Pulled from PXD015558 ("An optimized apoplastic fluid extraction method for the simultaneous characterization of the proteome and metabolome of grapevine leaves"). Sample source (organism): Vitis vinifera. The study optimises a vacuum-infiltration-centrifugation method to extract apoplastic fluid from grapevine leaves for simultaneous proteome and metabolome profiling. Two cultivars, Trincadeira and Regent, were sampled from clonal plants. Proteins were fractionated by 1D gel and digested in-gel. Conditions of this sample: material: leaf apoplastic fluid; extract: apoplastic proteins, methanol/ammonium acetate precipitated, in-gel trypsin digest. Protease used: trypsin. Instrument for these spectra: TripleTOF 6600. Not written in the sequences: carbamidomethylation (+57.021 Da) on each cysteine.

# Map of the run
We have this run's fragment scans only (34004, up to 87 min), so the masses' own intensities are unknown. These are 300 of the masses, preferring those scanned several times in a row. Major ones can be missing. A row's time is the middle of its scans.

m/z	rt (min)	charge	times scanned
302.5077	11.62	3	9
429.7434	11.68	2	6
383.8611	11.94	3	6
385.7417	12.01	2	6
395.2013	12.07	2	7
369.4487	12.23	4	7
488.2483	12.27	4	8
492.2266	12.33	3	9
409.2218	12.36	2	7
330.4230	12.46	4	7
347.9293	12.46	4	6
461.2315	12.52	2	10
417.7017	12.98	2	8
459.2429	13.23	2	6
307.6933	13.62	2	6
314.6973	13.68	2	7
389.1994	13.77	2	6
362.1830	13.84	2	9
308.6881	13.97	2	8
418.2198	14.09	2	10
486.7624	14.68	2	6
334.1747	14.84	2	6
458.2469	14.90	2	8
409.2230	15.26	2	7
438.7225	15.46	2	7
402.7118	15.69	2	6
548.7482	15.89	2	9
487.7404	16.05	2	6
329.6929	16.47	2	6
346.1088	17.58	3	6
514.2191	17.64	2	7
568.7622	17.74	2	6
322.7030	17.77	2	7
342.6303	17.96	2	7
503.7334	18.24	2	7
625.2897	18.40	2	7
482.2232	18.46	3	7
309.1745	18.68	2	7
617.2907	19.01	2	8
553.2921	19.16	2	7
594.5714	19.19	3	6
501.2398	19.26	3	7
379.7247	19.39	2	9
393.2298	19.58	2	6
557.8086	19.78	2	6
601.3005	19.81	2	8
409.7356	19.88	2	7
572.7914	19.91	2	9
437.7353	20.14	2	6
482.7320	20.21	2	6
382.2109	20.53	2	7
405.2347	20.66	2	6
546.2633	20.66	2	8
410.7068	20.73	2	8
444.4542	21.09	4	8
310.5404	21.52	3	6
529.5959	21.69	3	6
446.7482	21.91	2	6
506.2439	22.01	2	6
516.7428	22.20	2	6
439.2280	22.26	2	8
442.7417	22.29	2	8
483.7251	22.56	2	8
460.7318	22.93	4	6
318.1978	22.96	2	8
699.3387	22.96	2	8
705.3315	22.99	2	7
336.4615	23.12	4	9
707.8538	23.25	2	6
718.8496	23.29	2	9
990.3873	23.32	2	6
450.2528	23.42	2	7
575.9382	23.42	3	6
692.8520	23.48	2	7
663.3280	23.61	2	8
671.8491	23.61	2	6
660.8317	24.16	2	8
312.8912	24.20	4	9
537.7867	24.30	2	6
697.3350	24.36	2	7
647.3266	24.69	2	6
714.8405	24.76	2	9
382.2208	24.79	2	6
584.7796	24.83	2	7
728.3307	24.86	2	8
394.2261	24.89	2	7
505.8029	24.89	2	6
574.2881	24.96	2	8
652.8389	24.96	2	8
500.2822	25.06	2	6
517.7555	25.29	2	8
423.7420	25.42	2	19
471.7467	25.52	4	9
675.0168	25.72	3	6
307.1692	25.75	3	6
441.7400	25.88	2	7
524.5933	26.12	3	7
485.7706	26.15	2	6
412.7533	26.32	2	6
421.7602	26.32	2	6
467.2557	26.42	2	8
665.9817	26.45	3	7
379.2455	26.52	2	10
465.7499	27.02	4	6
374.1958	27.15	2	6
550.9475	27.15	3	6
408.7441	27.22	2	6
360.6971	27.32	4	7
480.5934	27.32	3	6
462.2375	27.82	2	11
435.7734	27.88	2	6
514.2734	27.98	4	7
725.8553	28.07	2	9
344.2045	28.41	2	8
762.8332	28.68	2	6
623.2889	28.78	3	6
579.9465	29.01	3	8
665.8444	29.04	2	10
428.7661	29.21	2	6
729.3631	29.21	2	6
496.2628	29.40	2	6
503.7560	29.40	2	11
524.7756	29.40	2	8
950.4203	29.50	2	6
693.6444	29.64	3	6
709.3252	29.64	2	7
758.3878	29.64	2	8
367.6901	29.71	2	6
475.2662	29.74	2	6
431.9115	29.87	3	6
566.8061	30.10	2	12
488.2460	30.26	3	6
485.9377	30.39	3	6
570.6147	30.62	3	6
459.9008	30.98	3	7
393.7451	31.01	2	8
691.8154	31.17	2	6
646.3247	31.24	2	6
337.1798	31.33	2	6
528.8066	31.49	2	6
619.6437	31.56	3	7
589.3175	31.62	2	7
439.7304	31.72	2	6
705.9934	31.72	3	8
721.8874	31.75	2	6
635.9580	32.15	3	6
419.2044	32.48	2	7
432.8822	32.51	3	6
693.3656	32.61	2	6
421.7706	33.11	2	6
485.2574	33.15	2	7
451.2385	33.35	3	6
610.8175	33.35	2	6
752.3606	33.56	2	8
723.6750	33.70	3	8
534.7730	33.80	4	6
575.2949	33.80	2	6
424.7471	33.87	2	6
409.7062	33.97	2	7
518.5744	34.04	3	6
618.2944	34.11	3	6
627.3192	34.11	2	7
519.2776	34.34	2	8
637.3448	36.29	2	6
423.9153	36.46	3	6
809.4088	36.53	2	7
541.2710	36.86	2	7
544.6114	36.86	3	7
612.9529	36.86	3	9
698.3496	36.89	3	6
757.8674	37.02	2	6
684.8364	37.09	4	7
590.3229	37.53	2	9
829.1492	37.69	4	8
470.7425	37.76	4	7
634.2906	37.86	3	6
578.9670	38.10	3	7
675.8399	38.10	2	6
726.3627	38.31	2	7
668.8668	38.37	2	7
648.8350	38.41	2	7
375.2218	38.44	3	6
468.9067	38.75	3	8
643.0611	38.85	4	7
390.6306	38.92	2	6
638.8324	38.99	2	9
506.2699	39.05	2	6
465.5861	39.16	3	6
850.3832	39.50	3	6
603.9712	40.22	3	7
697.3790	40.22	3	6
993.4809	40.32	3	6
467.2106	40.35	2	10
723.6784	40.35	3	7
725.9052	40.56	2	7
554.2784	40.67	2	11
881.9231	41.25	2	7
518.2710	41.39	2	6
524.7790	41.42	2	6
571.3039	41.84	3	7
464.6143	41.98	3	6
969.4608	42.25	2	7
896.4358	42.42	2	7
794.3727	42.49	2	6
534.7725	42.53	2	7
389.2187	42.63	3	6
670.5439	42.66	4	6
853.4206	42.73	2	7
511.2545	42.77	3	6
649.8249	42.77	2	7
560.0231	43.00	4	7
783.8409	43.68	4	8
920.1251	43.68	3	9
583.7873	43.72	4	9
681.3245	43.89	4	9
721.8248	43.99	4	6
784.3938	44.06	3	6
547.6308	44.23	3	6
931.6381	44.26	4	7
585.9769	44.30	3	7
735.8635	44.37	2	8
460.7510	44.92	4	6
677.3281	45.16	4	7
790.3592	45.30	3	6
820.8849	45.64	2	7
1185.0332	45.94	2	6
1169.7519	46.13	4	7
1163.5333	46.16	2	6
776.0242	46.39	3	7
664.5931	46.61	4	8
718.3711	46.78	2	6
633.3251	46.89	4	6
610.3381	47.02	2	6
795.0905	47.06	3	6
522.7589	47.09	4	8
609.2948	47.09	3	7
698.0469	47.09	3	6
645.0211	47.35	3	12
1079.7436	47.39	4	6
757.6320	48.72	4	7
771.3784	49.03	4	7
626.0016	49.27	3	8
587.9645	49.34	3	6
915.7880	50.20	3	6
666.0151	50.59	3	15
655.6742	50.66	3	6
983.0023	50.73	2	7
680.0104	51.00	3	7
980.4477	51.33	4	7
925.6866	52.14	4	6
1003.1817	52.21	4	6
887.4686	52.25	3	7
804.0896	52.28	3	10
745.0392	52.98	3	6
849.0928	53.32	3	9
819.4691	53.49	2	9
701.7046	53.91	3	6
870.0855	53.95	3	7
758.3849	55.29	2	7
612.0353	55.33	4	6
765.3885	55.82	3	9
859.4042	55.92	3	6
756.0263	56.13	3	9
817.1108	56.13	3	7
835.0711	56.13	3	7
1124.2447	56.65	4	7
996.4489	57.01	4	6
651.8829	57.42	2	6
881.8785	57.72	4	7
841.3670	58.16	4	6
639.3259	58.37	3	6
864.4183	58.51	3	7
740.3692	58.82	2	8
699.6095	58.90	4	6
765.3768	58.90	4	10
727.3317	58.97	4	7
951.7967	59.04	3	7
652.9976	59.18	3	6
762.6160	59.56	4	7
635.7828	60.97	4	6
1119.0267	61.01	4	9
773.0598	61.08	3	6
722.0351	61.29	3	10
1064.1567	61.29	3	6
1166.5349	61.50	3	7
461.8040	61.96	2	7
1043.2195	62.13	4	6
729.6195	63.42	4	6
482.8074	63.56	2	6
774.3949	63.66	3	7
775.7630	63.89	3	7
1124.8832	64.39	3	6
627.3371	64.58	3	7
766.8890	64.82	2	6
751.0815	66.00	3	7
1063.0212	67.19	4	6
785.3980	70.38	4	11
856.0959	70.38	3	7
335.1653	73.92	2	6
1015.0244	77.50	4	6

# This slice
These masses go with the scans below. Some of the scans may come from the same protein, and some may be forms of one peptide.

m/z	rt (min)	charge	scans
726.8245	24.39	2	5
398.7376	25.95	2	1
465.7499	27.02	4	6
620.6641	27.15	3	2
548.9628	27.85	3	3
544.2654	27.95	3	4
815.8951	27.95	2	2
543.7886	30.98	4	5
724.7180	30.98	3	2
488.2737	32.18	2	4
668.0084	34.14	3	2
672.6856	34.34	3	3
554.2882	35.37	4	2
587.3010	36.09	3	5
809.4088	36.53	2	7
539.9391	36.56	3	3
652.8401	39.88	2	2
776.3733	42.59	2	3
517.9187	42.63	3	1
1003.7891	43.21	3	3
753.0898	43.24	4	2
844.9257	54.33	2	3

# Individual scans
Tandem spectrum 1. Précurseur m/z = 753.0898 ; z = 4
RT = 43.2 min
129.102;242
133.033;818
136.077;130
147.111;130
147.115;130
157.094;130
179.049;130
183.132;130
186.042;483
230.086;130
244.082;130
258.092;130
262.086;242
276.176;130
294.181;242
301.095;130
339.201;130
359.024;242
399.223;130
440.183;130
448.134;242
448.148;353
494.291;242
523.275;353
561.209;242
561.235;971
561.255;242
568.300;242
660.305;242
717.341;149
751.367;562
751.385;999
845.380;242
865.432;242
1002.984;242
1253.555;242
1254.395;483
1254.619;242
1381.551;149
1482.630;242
Fragment assignments:
* 129.10 = y1-18
* 147.11 = y1
* 157.09 = internal-VG
* 244.08 = b2-18
* 258.09 = internal-CP
* 262.09 = b2
* 276.18 = y2-18
* 294.18 = y2
* 339.20 = internal-PLQ
* 399.22 = internal-ADIV
* 448.15 = b4
* 494.29 = y4
* 561.24 = b5
* 561.26 = y9-18^2
* 660.31 = b6
* 717.34 = b7
* 751.39 = y6
* 845.38 = b8
* 865.43 = y7
* 1002.98 = y18^2
* 1253.56 = y11
* 1381.55 = y12
* 1482.63 = y13
Best match: CTADIVGQCPSPLQTQGGCNNPCTVFK, probability 99%
From: a variant or close relative of Thaumatin-like protein (VitviT2T_002050, A0ABY9BIY9)

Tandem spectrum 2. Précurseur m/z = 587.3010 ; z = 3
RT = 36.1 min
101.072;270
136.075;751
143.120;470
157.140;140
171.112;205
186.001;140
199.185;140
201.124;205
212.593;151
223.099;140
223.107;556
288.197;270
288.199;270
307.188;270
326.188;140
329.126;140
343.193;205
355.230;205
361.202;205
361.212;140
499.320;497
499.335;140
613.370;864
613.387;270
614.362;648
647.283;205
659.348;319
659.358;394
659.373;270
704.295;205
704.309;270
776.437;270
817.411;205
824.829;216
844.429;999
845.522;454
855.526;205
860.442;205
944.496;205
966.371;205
Fragment assignments:
* 101.07 = immonium Q
* 143.12 = a2
* 171.11 = b2
* 329.13 = internal-CPA
* 499.32 = y5
* 659.36 = y6
* 704.31 = b7
* 817.41 = b8
* 844.43 = y8
Best match: GISCTANIVGQCPAALK, probability 90%
From: a variant or close relative of Thaumatin-like protein (VitviT2T_002050, A0ABY9BIY9)

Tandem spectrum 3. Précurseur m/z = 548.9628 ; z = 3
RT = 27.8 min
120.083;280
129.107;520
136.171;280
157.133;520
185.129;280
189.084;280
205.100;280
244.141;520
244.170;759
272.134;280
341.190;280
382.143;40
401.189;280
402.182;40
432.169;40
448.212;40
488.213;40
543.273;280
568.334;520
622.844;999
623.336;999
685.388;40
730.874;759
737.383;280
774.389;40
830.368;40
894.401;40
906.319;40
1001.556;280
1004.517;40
Fragment assignments:
* 157.13 = a2
* 185.13 = b2
* 244.17 = y2
* 341.19 = y3-17
* 401.19 = b4
* 543.27 = precursor-17^3
* 568.33 = y5
* 622.84 = y12^2
* 623.34 = y12^2 iso1
* 730.87 = y14^2
Best match: LASEPGTGHLNPLNPK, probability 90%
From: beta-N-acetylhexosaminidase (HEXO2, A0A438IA98)

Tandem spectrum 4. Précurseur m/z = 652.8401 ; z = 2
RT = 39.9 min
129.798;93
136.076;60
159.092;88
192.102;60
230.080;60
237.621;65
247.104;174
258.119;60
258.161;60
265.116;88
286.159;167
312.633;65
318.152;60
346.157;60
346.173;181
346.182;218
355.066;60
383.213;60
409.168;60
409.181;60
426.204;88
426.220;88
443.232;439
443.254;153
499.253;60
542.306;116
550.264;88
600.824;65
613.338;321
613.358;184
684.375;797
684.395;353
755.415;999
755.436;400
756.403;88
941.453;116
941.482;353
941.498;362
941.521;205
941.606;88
Fragment assignments:
* 136.08 = immonium Y
* 159.09 = immonium W
* 247.10 = b2-18
* 258.12 = internal-WA
* 258.16 = internal-VW-28
* 265.12 = b2
* 286.16 = internal-VW
* 346.17 = b3-18
* 346.18 = y4
* 426.20 = y5-17
* 443.23 = y5
* 542.31 = y6
* 550.26 = b4
* 613.34 = y7
* 684.38 = y8
* 755.42 = y9
* 941.48 = b9-18
* 941.50 = y10
Best match: YTVWAAAVPGGGR, probability 99%
From: Thaumatin-like protein (VitviT2T_002050, A0ABY9BIY9)

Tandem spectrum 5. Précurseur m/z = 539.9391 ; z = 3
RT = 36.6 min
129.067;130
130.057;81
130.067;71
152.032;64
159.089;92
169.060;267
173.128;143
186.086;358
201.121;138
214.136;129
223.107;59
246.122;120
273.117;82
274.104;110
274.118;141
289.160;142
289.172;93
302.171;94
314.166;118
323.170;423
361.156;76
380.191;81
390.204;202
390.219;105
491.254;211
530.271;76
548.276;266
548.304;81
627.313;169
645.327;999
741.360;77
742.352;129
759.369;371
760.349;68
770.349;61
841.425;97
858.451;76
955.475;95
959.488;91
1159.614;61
Fragment assignments:
* 159.09 = immonium W
* 169.06 = b2-17
* 173.13 = internal-SL-28
* 186.09 = b2
* 201.12 = internal-SL
* 246.12 = internal-SW-28
* 273.12 = b3
* 274.12 = internal-SW
* 289.16 = y3
* 302.17 = internal-SLT
* 314.17 = y7-18^2
* 323.17 = y7^2
* 380.19 = y8^2
* 390.20 = y4
* 491.25 = y5
* 530.27 = y6-18
* 548.28 = y6
* 627.31 = y7-18
* 645.33 = y7
* 741.36 = y8-18
* 742.35 = b7-18
* 759.37 = y8
* 760.35 = b7
* 841.43 = b8-18
* 858.45 = y9
* 955.48 = b9-18
* 959.49 = y10
* 1159.61 = y12
Best match: GQSWSLTVNPGTTGGR, probability 99%
From: a variant or close relative of Thaumatin-like protein (VitviT2T_002050, A0ABY9BIY9)

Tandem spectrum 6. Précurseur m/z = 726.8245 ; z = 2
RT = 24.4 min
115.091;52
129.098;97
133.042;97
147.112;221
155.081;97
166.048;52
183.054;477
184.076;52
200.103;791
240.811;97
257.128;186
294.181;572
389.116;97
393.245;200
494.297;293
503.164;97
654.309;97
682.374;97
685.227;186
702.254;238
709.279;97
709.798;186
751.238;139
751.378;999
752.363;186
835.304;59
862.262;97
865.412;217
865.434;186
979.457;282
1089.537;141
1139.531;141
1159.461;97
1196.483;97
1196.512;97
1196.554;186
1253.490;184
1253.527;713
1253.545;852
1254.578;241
Fragment assignments:
* 133.04 = immonium C(cam)
* 147.11 = y1
* 200.10 = b2
* 257.13 = b3
* 294.18 = y2
* 393.25 = y3
* 494.30 = y4
* 654.31 = y5
* 685.23 = b7-17
* 702.25 = b7
* 751.38 = y6
* 865.43 = y7
* 979.46 = y8
* 1139.53 = y9
* 1159.46 = b11
* 1196.51 = y10
* 1253.55 = y11
Best match: AQGGCNNPCTVFK, probability 99%
From: a variant or close relative of Thaumatin-like protein (VitviT2T_002050, A0ABY9BIY9)

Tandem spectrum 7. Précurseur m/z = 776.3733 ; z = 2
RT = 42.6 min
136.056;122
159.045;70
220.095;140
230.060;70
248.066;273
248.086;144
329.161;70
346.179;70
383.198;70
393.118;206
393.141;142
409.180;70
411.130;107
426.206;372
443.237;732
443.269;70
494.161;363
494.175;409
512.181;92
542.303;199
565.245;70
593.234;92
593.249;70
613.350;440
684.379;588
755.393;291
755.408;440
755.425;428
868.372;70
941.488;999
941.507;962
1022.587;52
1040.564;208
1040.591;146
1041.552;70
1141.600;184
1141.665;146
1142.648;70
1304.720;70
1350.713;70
Relative to scan 4, the neutral mass is about 247.07 Da heavier. The peaks in common include that scan's y4, y5, y6, y7, y8, y9 and y10. Shifted by that mass: scan 4's b2 to 512.18 (b4 here).
Fragment assignments:
* 230.06 = b2-18
* 248.07 = b2
* 329.16 = y4-17
* 346.18 = y4
* 393.12 = b3-18
* 411.13 = b3
* 426.21 = y5-17
* 443.24 = y5
* 494.18 = b4-18
* 512.18 = b4
* 542.30 = y6
* 593.23 = b5-18
* 613.35 = y7
* 684.38 = y8
* 755.41 = y9
* 868.37 = b7
* 941.49 = y10
* 1040.56 = y11
* 1041.55 = y11 iso1
* 1141.60 = y12
* 1304.72 = y13
Best match: CSYTVWAAAVPGGGR, probability 99%
From: Thaumatin-like protein (VitviT2T_002050, A0ABY9BIY9)

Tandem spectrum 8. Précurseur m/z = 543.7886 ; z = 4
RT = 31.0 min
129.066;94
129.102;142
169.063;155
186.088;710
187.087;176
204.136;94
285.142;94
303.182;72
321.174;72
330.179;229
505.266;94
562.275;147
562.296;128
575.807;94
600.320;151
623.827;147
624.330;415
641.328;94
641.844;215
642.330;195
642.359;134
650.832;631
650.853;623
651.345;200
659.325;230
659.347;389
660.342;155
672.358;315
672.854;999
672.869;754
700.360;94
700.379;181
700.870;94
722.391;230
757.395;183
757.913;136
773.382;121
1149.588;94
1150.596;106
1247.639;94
Fragment assignments:
* 303.18 = y3
* 321.17 = y7-18^2
* 330.18 = y7^2
* 505.27 = y5
* 562.30 = y6
* 600.32 = b10^2
* 641.33 = y7-18
* 641.84 = b11-18^2
* 642.33 = y7-17
* 650.83 = b11^2
* 651.35 = b11^2 iso1
* 659.35 = y7
* 660.34 = y7 iso1
* 700.38 = b12^2
* 700.87 = b12^2 iso1
* 757.40 = b13^2
* 773.38 = y8
Best match: RLDRGQSWSLTVNPGTTGAR, probability 90%
From: Thaumatin-like protein (VitviT2T_002050, A0ABY9BIY9)

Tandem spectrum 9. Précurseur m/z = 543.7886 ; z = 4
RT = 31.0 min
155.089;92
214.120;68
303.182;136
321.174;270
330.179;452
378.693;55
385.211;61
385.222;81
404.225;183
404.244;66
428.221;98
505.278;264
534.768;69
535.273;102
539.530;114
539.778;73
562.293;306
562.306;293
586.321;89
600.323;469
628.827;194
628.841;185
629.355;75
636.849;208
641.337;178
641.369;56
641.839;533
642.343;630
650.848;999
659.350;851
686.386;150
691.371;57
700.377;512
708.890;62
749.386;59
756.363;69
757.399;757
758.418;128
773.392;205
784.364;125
The same precursor as scan 8 and at about the same time. The peaks in common include scan 8's b12^2, b13^2, y3, y5, y6, y7, y7^2 and y8.
Fragment assignments:
* 214.12 = internal-VN
* 303.18 = y3
* 321.17 = y7-18^2
* 330.18 = y7^2
* 378.69 = y8-17^2
* 385.22 = b3
* 404.23 = y4
* 428.22 = y9-17^2
* 505.28 = y5
* 534.77 = b9-18^2
* 535.27 = b9-17^2
* 539.53 = precursor-17^4
* 539.78 = precursor-17^4 iso1
* 562.29 = y6
* 600.32 = b10^2
* 641.34 = y7-18
* 641.84 = b11-18^2
* 642.34 = b11-18^2 iso1
* 650.85 = b11^2
* 659.35 = y7
* 691.37 = b12-18^2
* 700.38 = b12^2
* 756.36 = y8-17
* 757.40 = b13^2
* 773.39 = y8
Best match: RLDRGQSWSLTVNPGTTGAR, probability 90%
From: Thaumatin-like protein (VitviT2T_002050, A0ABY9BIY9)

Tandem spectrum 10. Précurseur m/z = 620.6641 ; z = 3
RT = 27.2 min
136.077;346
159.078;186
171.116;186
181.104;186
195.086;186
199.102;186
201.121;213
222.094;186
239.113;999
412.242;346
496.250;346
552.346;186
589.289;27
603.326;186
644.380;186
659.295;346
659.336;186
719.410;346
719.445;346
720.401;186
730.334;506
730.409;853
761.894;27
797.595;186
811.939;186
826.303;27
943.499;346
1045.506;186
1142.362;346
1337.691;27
Fragment assignments:
* 136.08 = immonium Y
* 199.10 = internal-PT
* 239.11 = b2
* 496.25 = y4
* 603.33 = b6-17
* 659.30 = y5
* 719.41 = b7
* 730.33 = y6
* 761.89 = y14^2
* 943.50 = y8
* 1337.69 = y12
Best match: THVGKPVPTNVAYFSSR, probability 99%
From: Uncharacterized protein (VIT_16s0098g00970, F6H766)

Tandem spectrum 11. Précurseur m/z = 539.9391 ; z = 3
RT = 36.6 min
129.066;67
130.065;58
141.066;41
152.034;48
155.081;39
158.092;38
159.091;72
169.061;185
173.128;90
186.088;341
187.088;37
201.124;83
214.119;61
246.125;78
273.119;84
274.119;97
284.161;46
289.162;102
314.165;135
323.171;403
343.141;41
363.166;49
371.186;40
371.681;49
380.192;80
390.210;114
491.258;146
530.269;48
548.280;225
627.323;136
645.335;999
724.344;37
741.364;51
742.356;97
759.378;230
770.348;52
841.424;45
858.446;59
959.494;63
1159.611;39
Same precursor as scan 5 and at about the same time. Shared peaks include that scan's y6, y7, y7^2, y8, y8^2, y9, y10 and y12.
Fragment assignments:
* 155.08 = internal-PG
* 158.09 = a2
* 159.09 = immonium W
* 169.06 = b2-17
* 173.13 = internal-SL-28
* 186.09 = b2
* 187.09 = b2 iso1
* 201.12 = internal-SL
* 214.12 = internal-VN
* 246.13 = internal-SW-28
* 273.12 = b3
* 274.12 = internal-SW
* 289.16 = y3
* 314.17 = y7-18^2
* 323.17 = y7^2
* 371.19 = y8-18^2
* 371.68 = y8-17^2
* 380.19 = y8^2
* 390.21 = y4
* 491.26 = y5
* 530.27 = y6-18
* 548.28 = y6
* 627.32 = y7-18
* 645.34 = y7
* 741.36 = y8-18
* 742.36 = b7-18
* 759.38 = y8
* 841.42 = b8-18
* 858.45 = y9
* 959.49 = y10
* 1159.61 = y12
Best match: GQSWSLTVNPGTTGGR, probability 99%
From: a variant or close relative of Thaumatin-like protein (VitviT2T_002050, A0ABY9BIY9)

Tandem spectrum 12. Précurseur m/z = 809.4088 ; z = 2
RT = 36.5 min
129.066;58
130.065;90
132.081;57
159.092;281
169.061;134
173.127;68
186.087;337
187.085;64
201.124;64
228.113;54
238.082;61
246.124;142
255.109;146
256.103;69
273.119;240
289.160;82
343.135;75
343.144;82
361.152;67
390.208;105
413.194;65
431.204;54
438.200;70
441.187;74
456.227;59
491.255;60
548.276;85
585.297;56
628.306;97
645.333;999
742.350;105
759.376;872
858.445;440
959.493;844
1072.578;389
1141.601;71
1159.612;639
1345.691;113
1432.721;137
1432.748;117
The same neutral mass as scan 5, at another charge and at about the same time. The peaks in common include scan 5's y4, y5, y6, y7, y8, y9, y10 and y12.
Fragment assignments:
* 159.09 = immonium W
* 169.06 = b2-17
* 173.13 = internal-SL-28
* 186.09 = b2
* 201.12 = internal-SL
* 255.11 = b3-18
* 273.12 = b3
* 289.16 = y3
* 343.14 = internal-SWS-18
* 361.15 = internal-SWS
* 390.21 = y4
* 441.19 = b4-18
* 491.26 = y5
* 548.28 = y6
* 628.31 = y7-17
* 645.33 = y7
* 742.35 = b7-18
* 759.38 = y8
* 858.45 = y9
* 959.49 = y10
* 1072.58 = y11
* 1141.60 = y12-18
* 1159.61 = y12
* 1345.69 = y13
* 1432.72 = y14
Best match: GQSWSLTVNPGTTGGR, probability 99%
From: a variant or close relative of Thaumatin-like protein (VitviT2T_002050, A0ABY9BIY9)

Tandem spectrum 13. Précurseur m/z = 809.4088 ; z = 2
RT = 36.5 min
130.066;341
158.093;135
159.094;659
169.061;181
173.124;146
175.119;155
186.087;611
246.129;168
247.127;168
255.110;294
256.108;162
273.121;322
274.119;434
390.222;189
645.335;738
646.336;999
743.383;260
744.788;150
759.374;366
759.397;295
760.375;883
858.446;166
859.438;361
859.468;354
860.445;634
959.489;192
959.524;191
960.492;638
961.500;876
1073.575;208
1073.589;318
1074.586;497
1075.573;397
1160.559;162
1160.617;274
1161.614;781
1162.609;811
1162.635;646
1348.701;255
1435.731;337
The same precursor as scan 12 and at about the same time. Recurring here: scan 12's b2, b3, y7, y8, y9 and y10.
Fragment assignments:
* 158.09 = a2
* 159.09 = immonium W
* 169.06 = b2-17
* 175.12 = y1
* 186.09 = b2
* 255.11 = b3-18
* 273.12 = b3
* 390.22 = y4
* 645.34 = y7
* 759.37 = y8
* 760.38 = b7
* 858.45 = y9
* 859.44 = b8
* 959.49 = y10
Best match: GQSWSLTVNPGTTGGR, probability 99%
From: a variant or close relative of Thaumatin-like protein (VitviT2T_002050, A0ABY9BIY9)

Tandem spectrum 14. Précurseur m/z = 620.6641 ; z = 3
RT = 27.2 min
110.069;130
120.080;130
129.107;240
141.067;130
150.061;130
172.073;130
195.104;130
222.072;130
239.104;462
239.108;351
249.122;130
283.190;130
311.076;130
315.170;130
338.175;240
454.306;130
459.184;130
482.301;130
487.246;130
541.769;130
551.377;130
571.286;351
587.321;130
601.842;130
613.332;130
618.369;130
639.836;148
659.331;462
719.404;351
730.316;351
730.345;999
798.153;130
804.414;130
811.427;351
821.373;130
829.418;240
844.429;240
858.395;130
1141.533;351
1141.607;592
Same precursor as scan 10 and at about the same time. Shared peaks include that scan's b2, b7 and y6.
Fragment assignments:
* 110.07 = immonium H
* 120.08 = immonium F
* 239.11 = b2
* 338.18 = b3
* 571.29 = y10^2
* 659.33 = y5
* 719.40 = b7
* 730.35 = y6
* 811.43 = y15^2
* 829.42 = y7
* 1141.53 = y10
Best match: THVGKPVPTNVAYFSSR, probability 90%
From: Uncharacterized protein (VIT_16s0098g00970, F6H766)

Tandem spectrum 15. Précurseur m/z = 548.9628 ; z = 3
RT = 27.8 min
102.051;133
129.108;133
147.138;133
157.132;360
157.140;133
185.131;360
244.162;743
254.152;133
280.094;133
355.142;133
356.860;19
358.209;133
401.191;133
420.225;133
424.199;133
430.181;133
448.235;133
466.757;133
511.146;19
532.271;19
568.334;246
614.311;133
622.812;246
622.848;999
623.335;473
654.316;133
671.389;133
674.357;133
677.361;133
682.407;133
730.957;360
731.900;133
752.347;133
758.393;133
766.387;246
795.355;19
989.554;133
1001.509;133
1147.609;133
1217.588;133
Same precursor as scan 3 and at about the same time. The peaks in common include scan 3's b2, b4, y5 and y12^2.
Fragment assignments:
* 102.05 = immonium E
* 157.13 = a2
* 185.13 = b2
* 244.16 = y2
* 254.15 = b3-18
* 358.21 = y3
* 401.19 = b4
* 466.76 = y8^2
* 568.33 = y5
* 614.31 = y12-17^2
* 622.85 = y12^2
* 682.41 = y6
* 766.39 = y15^2
* 989.55 = y9
* 1147.61 = y11
Best match: LASEPGTGHLNPLNPK, probability 99%
From: beta-N-acetylhexosaminidase (HEXO2, A0A438IA98)

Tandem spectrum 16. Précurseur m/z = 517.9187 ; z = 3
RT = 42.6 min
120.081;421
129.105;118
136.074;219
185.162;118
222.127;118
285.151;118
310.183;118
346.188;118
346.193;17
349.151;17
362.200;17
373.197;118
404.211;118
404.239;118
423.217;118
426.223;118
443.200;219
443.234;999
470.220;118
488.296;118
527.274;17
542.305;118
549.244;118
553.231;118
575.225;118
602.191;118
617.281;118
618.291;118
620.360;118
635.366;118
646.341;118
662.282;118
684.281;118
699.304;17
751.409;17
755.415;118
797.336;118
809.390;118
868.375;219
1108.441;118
The same neutral mass as scan 7, at another charge and at about the same time. Shared peaks include scan 7's b7, y4, y5, y6 and y9.
Fragment assignments:
* 136.07 = immonium Y
* 222.13 = y5^2
* 346.19 = y4
* 426.22 = y5-17
* 443.23 = y5
* 542.31 = y6
* 755.42 = y9
* 797.34 = b6
* 868.38 = b7
Best match: CSYTVWAAAVPGGGR, probability 90%
From: Thaumatin-like protein (VitviT2T_002050, A0ABY9BIY9)

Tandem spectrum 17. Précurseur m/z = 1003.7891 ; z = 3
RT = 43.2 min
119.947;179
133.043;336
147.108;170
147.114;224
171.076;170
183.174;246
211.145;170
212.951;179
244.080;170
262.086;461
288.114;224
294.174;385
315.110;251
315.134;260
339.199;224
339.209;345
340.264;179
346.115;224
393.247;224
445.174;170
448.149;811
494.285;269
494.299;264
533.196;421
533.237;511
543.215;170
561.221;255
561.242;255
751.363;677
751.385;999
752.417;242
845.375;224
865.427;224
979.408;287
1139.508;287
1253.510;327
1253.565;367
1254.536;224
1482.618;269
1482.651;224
The same neutral mass as scan 1, at another charge and at about the same time. Recurring here: that scan's b8, y1, y2, y4, y6, y7, y11 and y13.
Fragment assignments:
* 133.04 = a1
* 147.11 = y1
* 211.15 = internal-PL
* 244.08 = b2-18
* 262.09 = b2
* 294.17 = y2
* 315.11 = b3-18
* 339.20 = internal-PLQ
* 346.12 = internal-GQC
* 393.25 = y3
* 448.15 = b4
* 494.30 = y4
* 533.24 = a5
* 543.22 = b5-18
* 561.24 = b5
* 751.39 = y6
* 845.38 = b8
* 865.43 = y7
* 1139.51 = y9
* 1253.57 = y11
* 1482.65 = y13
Best match: CTADIVGQCPSPLQTQGGCNNPCTVFK, probability 99%
From: a variant or close relative of Thaumatin-like protein (VitviT2T_002050, A0ABY9BIY9)

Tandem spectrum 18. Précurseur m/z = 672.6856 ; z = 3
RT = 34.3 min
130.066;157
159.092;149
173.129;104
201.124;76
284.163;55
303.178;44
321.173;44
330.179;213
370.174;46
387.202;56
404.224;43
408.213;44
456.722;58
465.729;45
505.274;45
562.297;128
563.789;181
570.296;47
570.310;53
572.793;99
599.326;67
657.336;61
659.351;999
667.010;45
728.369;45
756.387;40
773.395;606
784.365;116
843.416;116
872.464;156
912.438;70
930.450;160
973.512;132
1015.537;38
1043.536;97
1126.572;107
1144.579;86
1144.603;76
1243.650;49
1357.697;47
Relative to scan 8, this peptide measures about 156.09 Da lighter. Shared peaks include that scan's y3, y5, y6, y7, y7^2 and y8. Shifted by that mass, divided by the ion's charge: scan 8's b11^2 to 572.79 (b10^2 here).
Fragment assignments:
* 159.09 = immonium W
* 201.12 = a2
* 303.18 = y3
* 321.17 = y7-18^2
* 330.18 = y7^2
* 370.17 = internal-NPGT
* 387.20 = y8^2
* 404.22 = y4
* 456.72 = b8-18^2
* 465.73 = b8^2
* 505.27 = y5
* 562.30 = y6
* 563.79 = b10-18^2
* 572.79 = b10^2
* 657.34 = b6
* 659.35 = y7
* 667.01 = precursor-17^3
* 756.39 = b14^2
* 773.40 = y8
* 843.42 = b7
* 872.46 = y9
* 912.44 = b8-18
* 930.45 = b8
* 973.51 = y10
* 1015.54 = a9
* 1043.54 = b9
* 1126.57 = b10-18
* 1144.58 = b10
* 1243.65 = b11
* 1357.70 = b12
Best match: LDRGQSWSLTVNPGTTGAR, probability 99%
From: Thaumatin-like protein (VitviT2T_002050, A0ABY9BIY9)

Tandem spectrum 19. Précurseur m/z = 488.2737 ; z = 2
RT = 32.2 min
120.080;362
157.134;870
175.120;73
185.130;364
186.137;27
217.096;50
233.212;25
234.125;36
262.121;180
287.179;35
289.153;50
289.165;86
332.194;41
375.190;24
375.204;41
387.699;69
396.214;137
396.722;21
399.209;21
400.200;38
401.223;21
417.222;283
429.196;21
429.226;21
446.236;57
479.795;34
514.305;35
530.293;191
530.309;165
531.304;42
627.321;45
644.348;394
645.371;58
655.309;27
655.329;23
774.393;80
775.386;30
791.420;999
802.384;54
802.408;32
Fragment assignments:
* 120.08 = immonium F
* 157.13 = a2
* 175.12 = y1
* 185.13 = b2
* 234.13 = internal-FN-28
* 262.12 = internal-FN
* 289.17 = y2
* 332.19 = b3
* 375.20 = internal-IFN
* 387.70 = y6-17^2
* 396.21 = y6^2
* 396.72 = y6^2 iso1
* 399.21 = y3-18
* 400.20 = y3-17
* 417.22 = y3
* 446.24 = b4
* 530.31 = y4
* 531.30 = y4 iso1
* 627.32 = y5-17
* 644.35 = y5
* 774.39 = y6-17
* 775.39 = y6-17 iso1
* 791.42 = y6
Best match: AIFNIQNR, probability 99%
From: a variant or close relative of Thaumatin-like protein (VitviT2T_002050, A0ABY9BIY9)

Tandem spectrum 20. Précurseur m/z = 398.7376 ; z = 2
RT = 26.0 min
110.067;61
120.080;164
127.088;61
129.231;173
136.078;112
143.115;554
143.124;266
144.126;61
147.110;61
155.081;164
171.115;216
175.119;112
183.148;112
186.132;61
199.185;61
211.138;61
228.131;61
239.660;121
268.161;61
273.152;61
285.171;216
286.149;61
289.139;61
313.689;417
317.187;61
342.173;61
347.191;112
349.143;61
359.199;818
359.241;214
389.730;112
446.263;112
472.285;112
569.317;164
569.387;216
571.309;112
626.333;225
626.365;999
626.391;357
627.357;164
Fragment assignments:
* 127.09 = internal-GP-28
* 143.12 = a2
* 155.08 = internal-GP
* 171.12 = b2
* 175.12 = y1
* 228.13 = b3
* 268.16 = internal-LGP
* 285.17 = y5^2
* 313.69 = y6^2
* 342.17 = y3-17
* 359.20 = y3
* 389.73 = precursor-18^2
* 472.29 = y4
* 626.37 = y6
* 627.36 = y6 iso1
Best match: GLGPIPSR, probability 85%
From: Uncharacterized protein (VIT_16s0098g00970, F6H766)

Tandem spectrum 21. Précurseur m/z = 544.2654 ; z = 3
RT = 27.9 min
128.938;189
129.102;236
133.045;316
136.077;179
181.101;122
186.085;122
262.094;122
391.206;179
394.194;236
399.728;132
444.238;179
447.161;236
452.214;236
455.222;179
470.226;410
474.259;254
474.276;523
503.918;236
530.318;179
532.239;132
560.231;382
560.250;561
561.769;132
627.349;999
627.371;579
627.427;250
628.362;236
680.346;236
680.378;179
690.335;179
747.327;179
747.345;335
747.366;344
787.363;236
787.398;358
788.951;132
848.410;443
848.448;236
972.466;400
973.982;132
Fragment assignments:
* 133.05 = a1
* 262.09 = b2
* 394.19 = y6^2
* 447.16 = b4
* 530.32 = y4
* 560.25 = b5
* 627.35 = y5
* 628.36 = y5 iso1
* 787.40 = y6
* 972.47 = y8
Best match: CTANIVGQCPNQLR, probability 99%
From: a variant or close relative of Thaumatin-like protein (VitviT2T_002050, A0ABY9BIY9)

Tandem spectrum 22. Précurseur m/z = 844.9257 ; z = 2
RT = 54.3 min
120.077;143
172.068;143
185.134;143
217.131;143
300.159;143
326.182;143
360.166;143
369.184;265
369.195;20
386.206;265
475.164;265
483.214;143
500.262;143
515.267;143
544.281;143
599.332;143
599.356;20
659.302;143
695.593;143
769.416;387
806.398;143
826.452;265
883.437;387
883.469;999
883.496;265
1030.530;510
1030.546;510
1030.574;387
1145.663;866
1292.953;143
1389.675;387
Fragment assignments:
* 185.13 = b2
* 300.16 = b3
* 369.18 = y3-17
* 386.21 = y3
* 483.21 = y4-17
* 500.26 = y4
* 544.28 = b5
* 599.33 = y5
* 659.30 = b6
* 769.42 = y7
* 806.40 = b7
* 826.45 = y8
* 883.47 = y9
* 1030.55 = y10
* 1389.68 = y13
Best match: LADPFDFGGGIVNPNR, probability 99%
From: Uncharacterized protein (VIT_16s0098g00970, F6H766)

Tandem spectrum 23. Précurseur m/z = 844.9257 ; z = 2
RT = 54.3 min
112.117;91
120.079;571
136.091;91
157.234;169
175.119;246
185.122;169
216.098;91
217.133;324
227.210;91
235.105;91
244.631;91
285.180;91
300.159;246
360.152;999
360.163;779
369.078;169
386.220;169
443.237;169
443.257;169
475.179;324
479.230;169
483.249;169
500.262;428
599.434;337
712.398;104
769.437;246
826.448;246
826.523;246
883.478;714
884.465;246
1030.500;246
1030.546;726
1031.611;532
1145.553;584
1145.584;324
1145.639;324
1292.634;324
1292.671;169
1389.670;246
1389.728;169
Same precursor as scan 22 and at about the same time. Shared peaks include scan 22's b3, y4, y8, y9, y10 and y13.
Fragment assignments:
* 120.08 = immonium F
* 175.12 = y1
* 185.12 = b2
* 300.16 = b3
* 360.15 = internal-DPF
* 386.22 = y3
* 475.18 = internal-DPFD
* 483.25 = y4-17
* 500.26 = y4
* 712.40 = y6
* 769.44 = y7
* 826.45 = y8
* 883.48 = y9
* 1030.55 = y10
* 1145.58 = y11
* 1292.63 = y12
* 1389.67 = y13
Best match: LADPFDFGGGIVNPNR, probability 99%
From: Uncharacterized protein (VIT_16s0098g00970, F6H766)

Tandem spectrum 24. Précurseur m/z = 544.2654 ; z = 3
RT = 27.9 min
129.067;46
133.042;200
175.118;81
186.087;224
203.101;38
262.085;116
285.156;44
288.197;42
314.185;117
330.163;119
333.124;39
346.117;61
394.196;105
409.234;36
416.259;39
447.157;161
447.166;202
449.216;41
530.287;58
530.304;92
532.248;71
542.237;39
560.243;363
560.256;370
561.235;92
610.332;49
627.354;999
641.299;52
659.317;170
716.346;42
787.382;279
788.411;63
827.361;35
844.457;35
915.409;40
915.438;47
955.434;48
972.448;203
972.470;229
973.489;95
The same precursor as scan 21 and at about the same time. Recurring here: scan 21's b4, b5, y5, y6, y6^2 and y8.
Fragment assignments:
* 133.04 = a1
* 175.12 = y1
* 186.09 = internal-AN
* 262.09 = b2
* 285.16 = internal-VGQ
* 288.20 = y2
* 314.19 = y5^2
* 333.12 = b3
* 346.12 = internal-GQC
* 394.20 = y6^2
* 416.26 = y3
* 447.17 = b4
* 530.30 = y4
* 532.25 = a5
* 542.24 = b5-18
* 560.24 = b5
* 610.33 = y5-17
* 627.35 = y5
* 641.30 = b6-18
* 659.32 = b6
* 716.35 = b7
* 787.38 = y6
* 827.36 = b8-17
* 915.44 = y7
* 955.43 = y8-17
* 972.47 = y8
* 973.49 = y8 iso1
Best match: CTANIVGQCPNQLR, probability 99%
From: a variant or close relative of Thaumatin-like protein (VitviT2T_002050, A0ABY9BIY9)

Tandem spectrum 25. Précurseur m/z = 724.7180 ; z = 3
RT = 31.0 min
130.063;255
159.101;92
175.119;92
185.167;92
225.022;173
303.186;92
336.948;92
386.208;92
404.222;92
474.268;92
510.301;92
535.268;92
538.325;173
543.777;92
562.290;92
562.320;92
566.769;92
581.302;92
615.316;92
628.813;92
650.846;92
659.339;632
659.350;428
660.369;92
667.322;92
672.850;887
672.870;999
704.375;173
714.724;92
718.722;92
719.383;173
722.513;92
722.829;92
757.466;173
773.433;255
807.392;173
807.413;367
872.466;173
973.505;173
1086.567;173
The same neutral mass as scan 8, in a different charge state and at about the same time. Recurring here: scan 8's b11^2, y3, y6 and y7.
Fragment assignments:
* 175.12 = y1
* 303.19 = y3
* 386.21 = y4-18
* 404.22 = y4
* 535.27 = b9-17^2
* 543.78 = b9^2
* 562.29 = y6
* 581.30 = b5-17
* 650.85 = b11^2
* 659.35 = y7
* 718.72 = precursor-18^3
* 807.41 = y16-18^2
* 872.47 = y9
* 973.51 = y10
* 1086.57 = b9
Best match: RLDRGQSWSLTVNPGTTGAR, probability 90%
From: Thaumatin-like protein (VitviT2T_002050, A0ABY9BIY9)

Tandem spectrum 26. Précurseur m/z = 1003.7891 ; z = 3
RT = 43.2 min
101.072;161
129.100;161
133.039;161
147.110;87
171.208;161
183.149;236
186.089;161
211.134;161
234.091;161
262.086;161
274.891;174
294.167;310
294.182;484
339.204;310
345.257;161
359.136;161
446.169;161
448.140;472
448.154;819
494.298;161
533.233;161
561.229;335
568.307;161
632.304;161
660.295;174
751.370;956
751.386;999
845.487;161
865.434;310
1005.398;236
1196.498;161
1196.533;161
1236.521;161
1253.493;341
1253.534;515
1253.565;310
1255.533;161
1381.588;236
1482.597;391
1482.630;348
The same precursor as scan 17 and at about the same time. Shared peaks include that scan's b4, b5, y1, y2, y4, y6, y7 and y13.
Fragment assignments:
* 101.07 = immonium Q
* 129.10 = y1-18
* 133.04 = a1
* 147.11 = y1
* 186.09 = internal-GQ
* 234.09 = a2
* 262.09 = b2
* 294.18 = y2
* 339.20 = internal-PLQ
* 359.14 = internal-PCT
* 448.15 = b4
* 494.30 = y4
* 533.23 = a5
* 561.23 = b5
* 568.31 = internal-PLQTQ
* 632.30 = a6
* 660.30 = b6
* 751.39 = y6
* 865.43 = y7
* 1005.40 = b9
* 1196.53 = y10
* 1236.52 = y11-17
* 1253.53 = y11
* 1381.59 = y12
* 1482.63 = y13
Best match: CTADIVGQCPSPLQTQGGCNNPCTVFK, probability 99%
From: a variant or close relative of Thaumatin-like protein (VitviT2T_002050, A0ABY9BIY9)

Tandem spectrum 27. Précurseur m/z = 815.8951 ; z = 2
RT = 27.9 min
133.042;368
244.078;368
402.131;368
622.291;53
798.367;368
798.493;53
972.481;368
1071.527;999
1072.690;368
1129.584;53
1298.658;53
Fragment assignments:
* 133.04 = a1
* 244.08 = b2-18
* 972.48 = y8
* 1071.53 = y9
* 1298.66 = y11
Best match: CTANIVGQCPNQLR, probability 60%
From: a variant or close relative of Thaumatin-like protein (VitviT2T_002050, A0ABY9BIY9), if the peptide is right

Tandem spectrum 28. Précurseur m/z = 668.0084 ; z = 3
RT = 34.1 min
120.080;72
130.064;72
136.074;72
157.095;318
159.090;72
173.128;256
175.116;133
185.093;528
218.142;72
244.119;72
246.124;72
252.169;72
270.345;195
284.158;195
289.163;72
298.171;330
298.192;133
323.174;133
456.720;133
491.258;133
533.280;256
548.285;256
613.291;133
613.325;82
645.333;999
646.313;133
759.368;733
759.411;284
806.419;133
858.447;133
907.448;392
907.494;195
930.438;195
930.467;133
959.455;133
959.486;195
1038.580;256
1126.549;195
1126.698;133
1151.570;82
Relative to scan 12, the neutral mass is about 384.20 Da heavier. The peaks in common include scan 12's y3, y5, y6, y7, y8, y9 and y10.
Fragment assignments:
* 159.09 = immonium W
* 175.12 = y1
* 246.12 = y5^2
* 289.16 = y3
* 323.17 = y7^2
* 456.72 = b8-18^2
* 491.26 = y5
* 548.29 = y6
* 613.33 = b11-18^2
* 645.33 = y7
* 759.37 = y8
* 858.45 = y9
* 930.44 = b8
* 959.49 = y10
* 1126.55 = b10-18
Best match: LDRGQSWSLTVNPGTTGGR, probability 99%
From: a variant or close relative of Thaumatin-like protein (VitviT2T_002050, A0ABY9BIY9)

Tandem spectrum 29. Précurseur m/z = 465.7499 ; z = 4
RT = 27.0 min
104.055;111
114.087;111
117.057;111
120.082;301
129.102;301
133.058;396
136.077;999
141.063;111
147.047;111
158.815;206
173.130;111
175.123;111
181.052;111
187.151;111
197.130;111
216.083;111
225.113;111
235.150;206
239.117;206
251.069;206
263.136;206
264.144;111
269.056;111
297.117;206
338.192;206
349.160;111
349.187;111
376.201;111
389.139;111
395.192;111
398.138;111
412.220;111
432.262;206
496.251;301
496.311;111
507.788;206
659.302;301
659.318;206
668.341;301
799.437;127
Fragment assignments:
* 120.08 = immonium F
* 136.08 = immonium Y
* 175.12 = y1
* 239.12 = b2
* 338.19 = b3
* 349.19 = y3
* 395.19 = b4
* 412.22 = internal-VPTN
* 496.25 = y4
* 507.79 = b10-17^2
* 659.32 = y5
* 799.44 = b8-17
Best match: THVGKPVPTNVAYFSSR, probability 90%
From: Uncharacterized protein (VIT_16s0098g00970, F6H766)

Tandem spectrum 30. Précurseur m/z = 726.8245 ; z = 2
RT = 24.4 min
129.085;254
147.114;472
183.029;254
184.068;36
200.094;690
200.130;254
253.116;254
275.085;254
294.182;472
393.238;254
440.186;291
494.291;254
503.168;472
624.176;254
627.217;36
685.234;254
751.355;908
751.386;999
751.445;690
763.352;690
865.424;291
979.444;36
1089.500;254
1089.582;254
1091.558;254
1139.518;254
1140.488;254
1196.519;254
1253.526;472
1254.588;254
The same precursor as scan 6 and at about the same time. The peaks in common include scan 6's y3, y4, y6, y7, y8, y9, y10 and y11.
Fragment assignments:
* 147.11 = y1
* 275.09 = internal-GGC
* 294.18 = y2
* 393.24 = y3
* 494.29 = y4
* 685.23 = b7-17
* 751.39 = y6
* 865.42 = y7
* 979.44 = y8
* 1139.52 = y9
* 1196.52 = y10
* 1253.53 = y11
Best match: AQGGCNNPCTVFK, probability 99%
From: a variant or close relative of Thaumatin-like protein (VitviT2T_002050, A0ABY9BIY9)

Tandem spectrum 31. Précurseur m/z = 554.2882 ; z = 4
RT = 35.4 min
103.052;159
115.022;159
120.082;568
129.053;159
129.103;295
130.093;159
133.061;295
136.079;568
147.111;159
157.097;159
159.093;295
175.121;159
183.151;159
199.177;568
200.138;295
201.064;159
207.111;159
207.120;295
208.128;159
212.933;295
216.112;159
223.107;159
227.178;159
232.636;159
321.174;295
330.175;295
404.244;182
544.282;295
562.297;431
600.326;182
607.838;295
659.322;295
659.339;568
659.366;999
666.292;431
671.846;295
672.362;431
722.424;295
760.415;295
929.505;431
Fragment assignments:
* 159.09 = immonium W
* 175.12 = y1
* 321.17 = y7-18^2
* 330.18 = y7^2
* 544.28 = y6-18
* 562.30 = y6
* 659.34 = y7
* 671.85 = b11^2
Best match: [Acetyl]-RLDRGQSWSLTVNPGTTGAR, probability 30%
From: Thaumatin-like protein (VitviT2T_002050, A0ABY9BIY9), if the peptide is right

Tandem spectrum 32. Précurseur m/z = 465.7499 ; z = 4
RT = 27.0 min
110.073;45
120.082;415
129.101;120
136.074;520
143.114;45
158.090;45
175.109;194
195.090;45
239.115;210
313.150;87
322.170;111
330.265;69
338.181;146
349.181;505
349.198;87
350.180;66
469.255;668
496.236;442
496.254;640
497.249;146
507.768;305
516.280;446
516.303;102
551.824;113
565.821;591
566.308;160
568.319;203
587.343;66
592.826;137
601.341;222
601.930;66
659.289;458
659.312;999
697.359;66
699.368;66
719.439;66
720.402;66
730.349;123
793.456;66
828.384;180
Same precursor as scan 29 and at about the same time. Shared peaks include scan 29's b2, y3, y4 and y5.
Fragment assignments:
* 110.07 = immonium H
* 120.08 = immonium F
* 136.07 = immonium Y
* 158.09 = y1-17
* 175.11 = b5^3
* 239.12 = b2
* 313.15 = internal-PTN
* 338.18 = b3
* 349.18 = y3
* 350.18 = y3 iso1
* 496.25 = y4
* 497.25 = y4 iso1
* 507.77 = b10-17^2
* 516.28 = b10^2
* 565.82 = b11^2
* 592.83 = b12-17^2
* 601.34 = b12^2
* 659.31 = y5
* 719.44 = b7
* 730.35 = y6
Best match: THVGKPVPTNVAYFSSR, probability 99%
From: Uncharacterized protein (VIT_16s0098g00970, F6H766)

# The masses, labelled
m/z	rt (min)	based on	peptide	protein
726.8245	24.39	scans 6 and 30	AQGGCNNPCTVFK	a variant or close relative of Thaumatin-like protein (A0ABY9BIY9)
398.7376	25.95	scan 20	GLGPIPSR	Uncharacterized protein (F6H766)
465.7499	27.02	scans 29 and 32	THVGKPVPTNVAYFSSR	Uncharacterized protein (F6H766)
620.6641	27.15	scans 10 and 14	THVGKPVPTNVAYFSSR	Uncharacterized protein (F6H766)
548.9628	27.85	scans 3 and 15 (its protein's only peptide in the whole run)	LASEPGTGHLNPLNPK	HEXO2 (rests on one peptide)
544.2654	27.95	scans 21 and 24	CTANIVGQCPNQLR	a variant or close relative of Thaumatin-like protein (A0ABY9BIY9)
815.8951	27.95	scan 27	CTANIVGQCPNQLR (uncertain)	a variant or close relative of Thaumatin-like protein (A0ABY9BIY9), if the peptide is right
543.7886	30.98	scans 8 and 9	RLDRGQSWSLTVNPGTTGAR	Thaumatin-like protein (A0ABY9BIY9)
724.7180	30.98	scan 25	RLDRGQSWSLTVNPGTTGAR	Thaumatin-like protein (A0ABY9BIY9)
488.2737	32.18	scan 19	AIFNIQNR	a variant or close relative of Thaumatin-like protein (A0ABY9BIY9)
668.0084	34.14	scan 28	LDRGQSWSLTVNPGTTGGR	a variant or close relative of Thaumatin-like protein (A0ABY9BIY9)
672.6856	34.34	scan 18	LDRGQSWSLTVNPGTTGAR	Thaumatin-like protein (A0ABY9BIY9)
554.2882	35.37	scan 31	[Acetyl]-RLDRGQSWSLTVNPGTTGAR (only a guess)	Thaumatin-like protein (A0ABY9BIY9), if the peptide is right
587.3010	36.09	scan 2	GISCTANIVGQCPAALK	a variant or close relative of Thaumatin-like protein (A0ABY9BIY9)
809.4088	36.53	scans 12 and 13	GQSWSLTVNPGTTGGR	a variant or close relative of Thaumatin-like protein (A0ABY9BIY9)
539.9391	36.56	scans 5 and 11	GQSWSLTVNPGTTGGR	a variant or close relative of Thaumatin-like protein (A0ABY9BIY9)
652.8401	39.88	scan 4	YTVWAAAVPGGGR	Thaumatin-like protein (A0ABY9BIY9)
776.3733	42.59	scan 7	CSYTVWAAAVPGGGR	Thaumatin-like protein (A0ABY9BIY9)
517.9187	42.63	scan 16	CSYTVWAAAVPGGGR	Thaumatin-like protein (A0ABY9BIY9)
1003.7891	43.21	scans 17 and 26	CTADIVGQCPSPLQTQGGCNNPCTVFK	a variant or close relative of Thaumatin-like protein (A0ABY9BIY9)
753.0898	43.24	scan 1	CTADIVGQCPSPLQTQGGCNNPCTVFK	a variant or close relative of Thaumatin-like protein (A0ABY9BIY9)
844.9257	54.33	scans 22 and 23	LADPFDFGGGIVNPNR	Uncharacterized protein (F6H766)

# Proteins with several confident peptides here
- Scans 1, 2, 4, 5, 6, 7, 8, 9, 11, 12, 13, 16, 17, 18, 19, 21, 24, 25, 26, 28 and 30: 11 peptides of Thaumatin-like protein (VitviT2T_002050, A0ABY9BIY9) or of its close relatives. Scans 27 and 31 may belong here too.
- Scans 10, 14, 20, 22, 23, 29 and 32: 3 peptides of Uncharacterized protein (VIT_16s0098g00970, F6H766). These scans cover residues 667-674, 1737-1753 and 1848-1863 of its 2018 residues.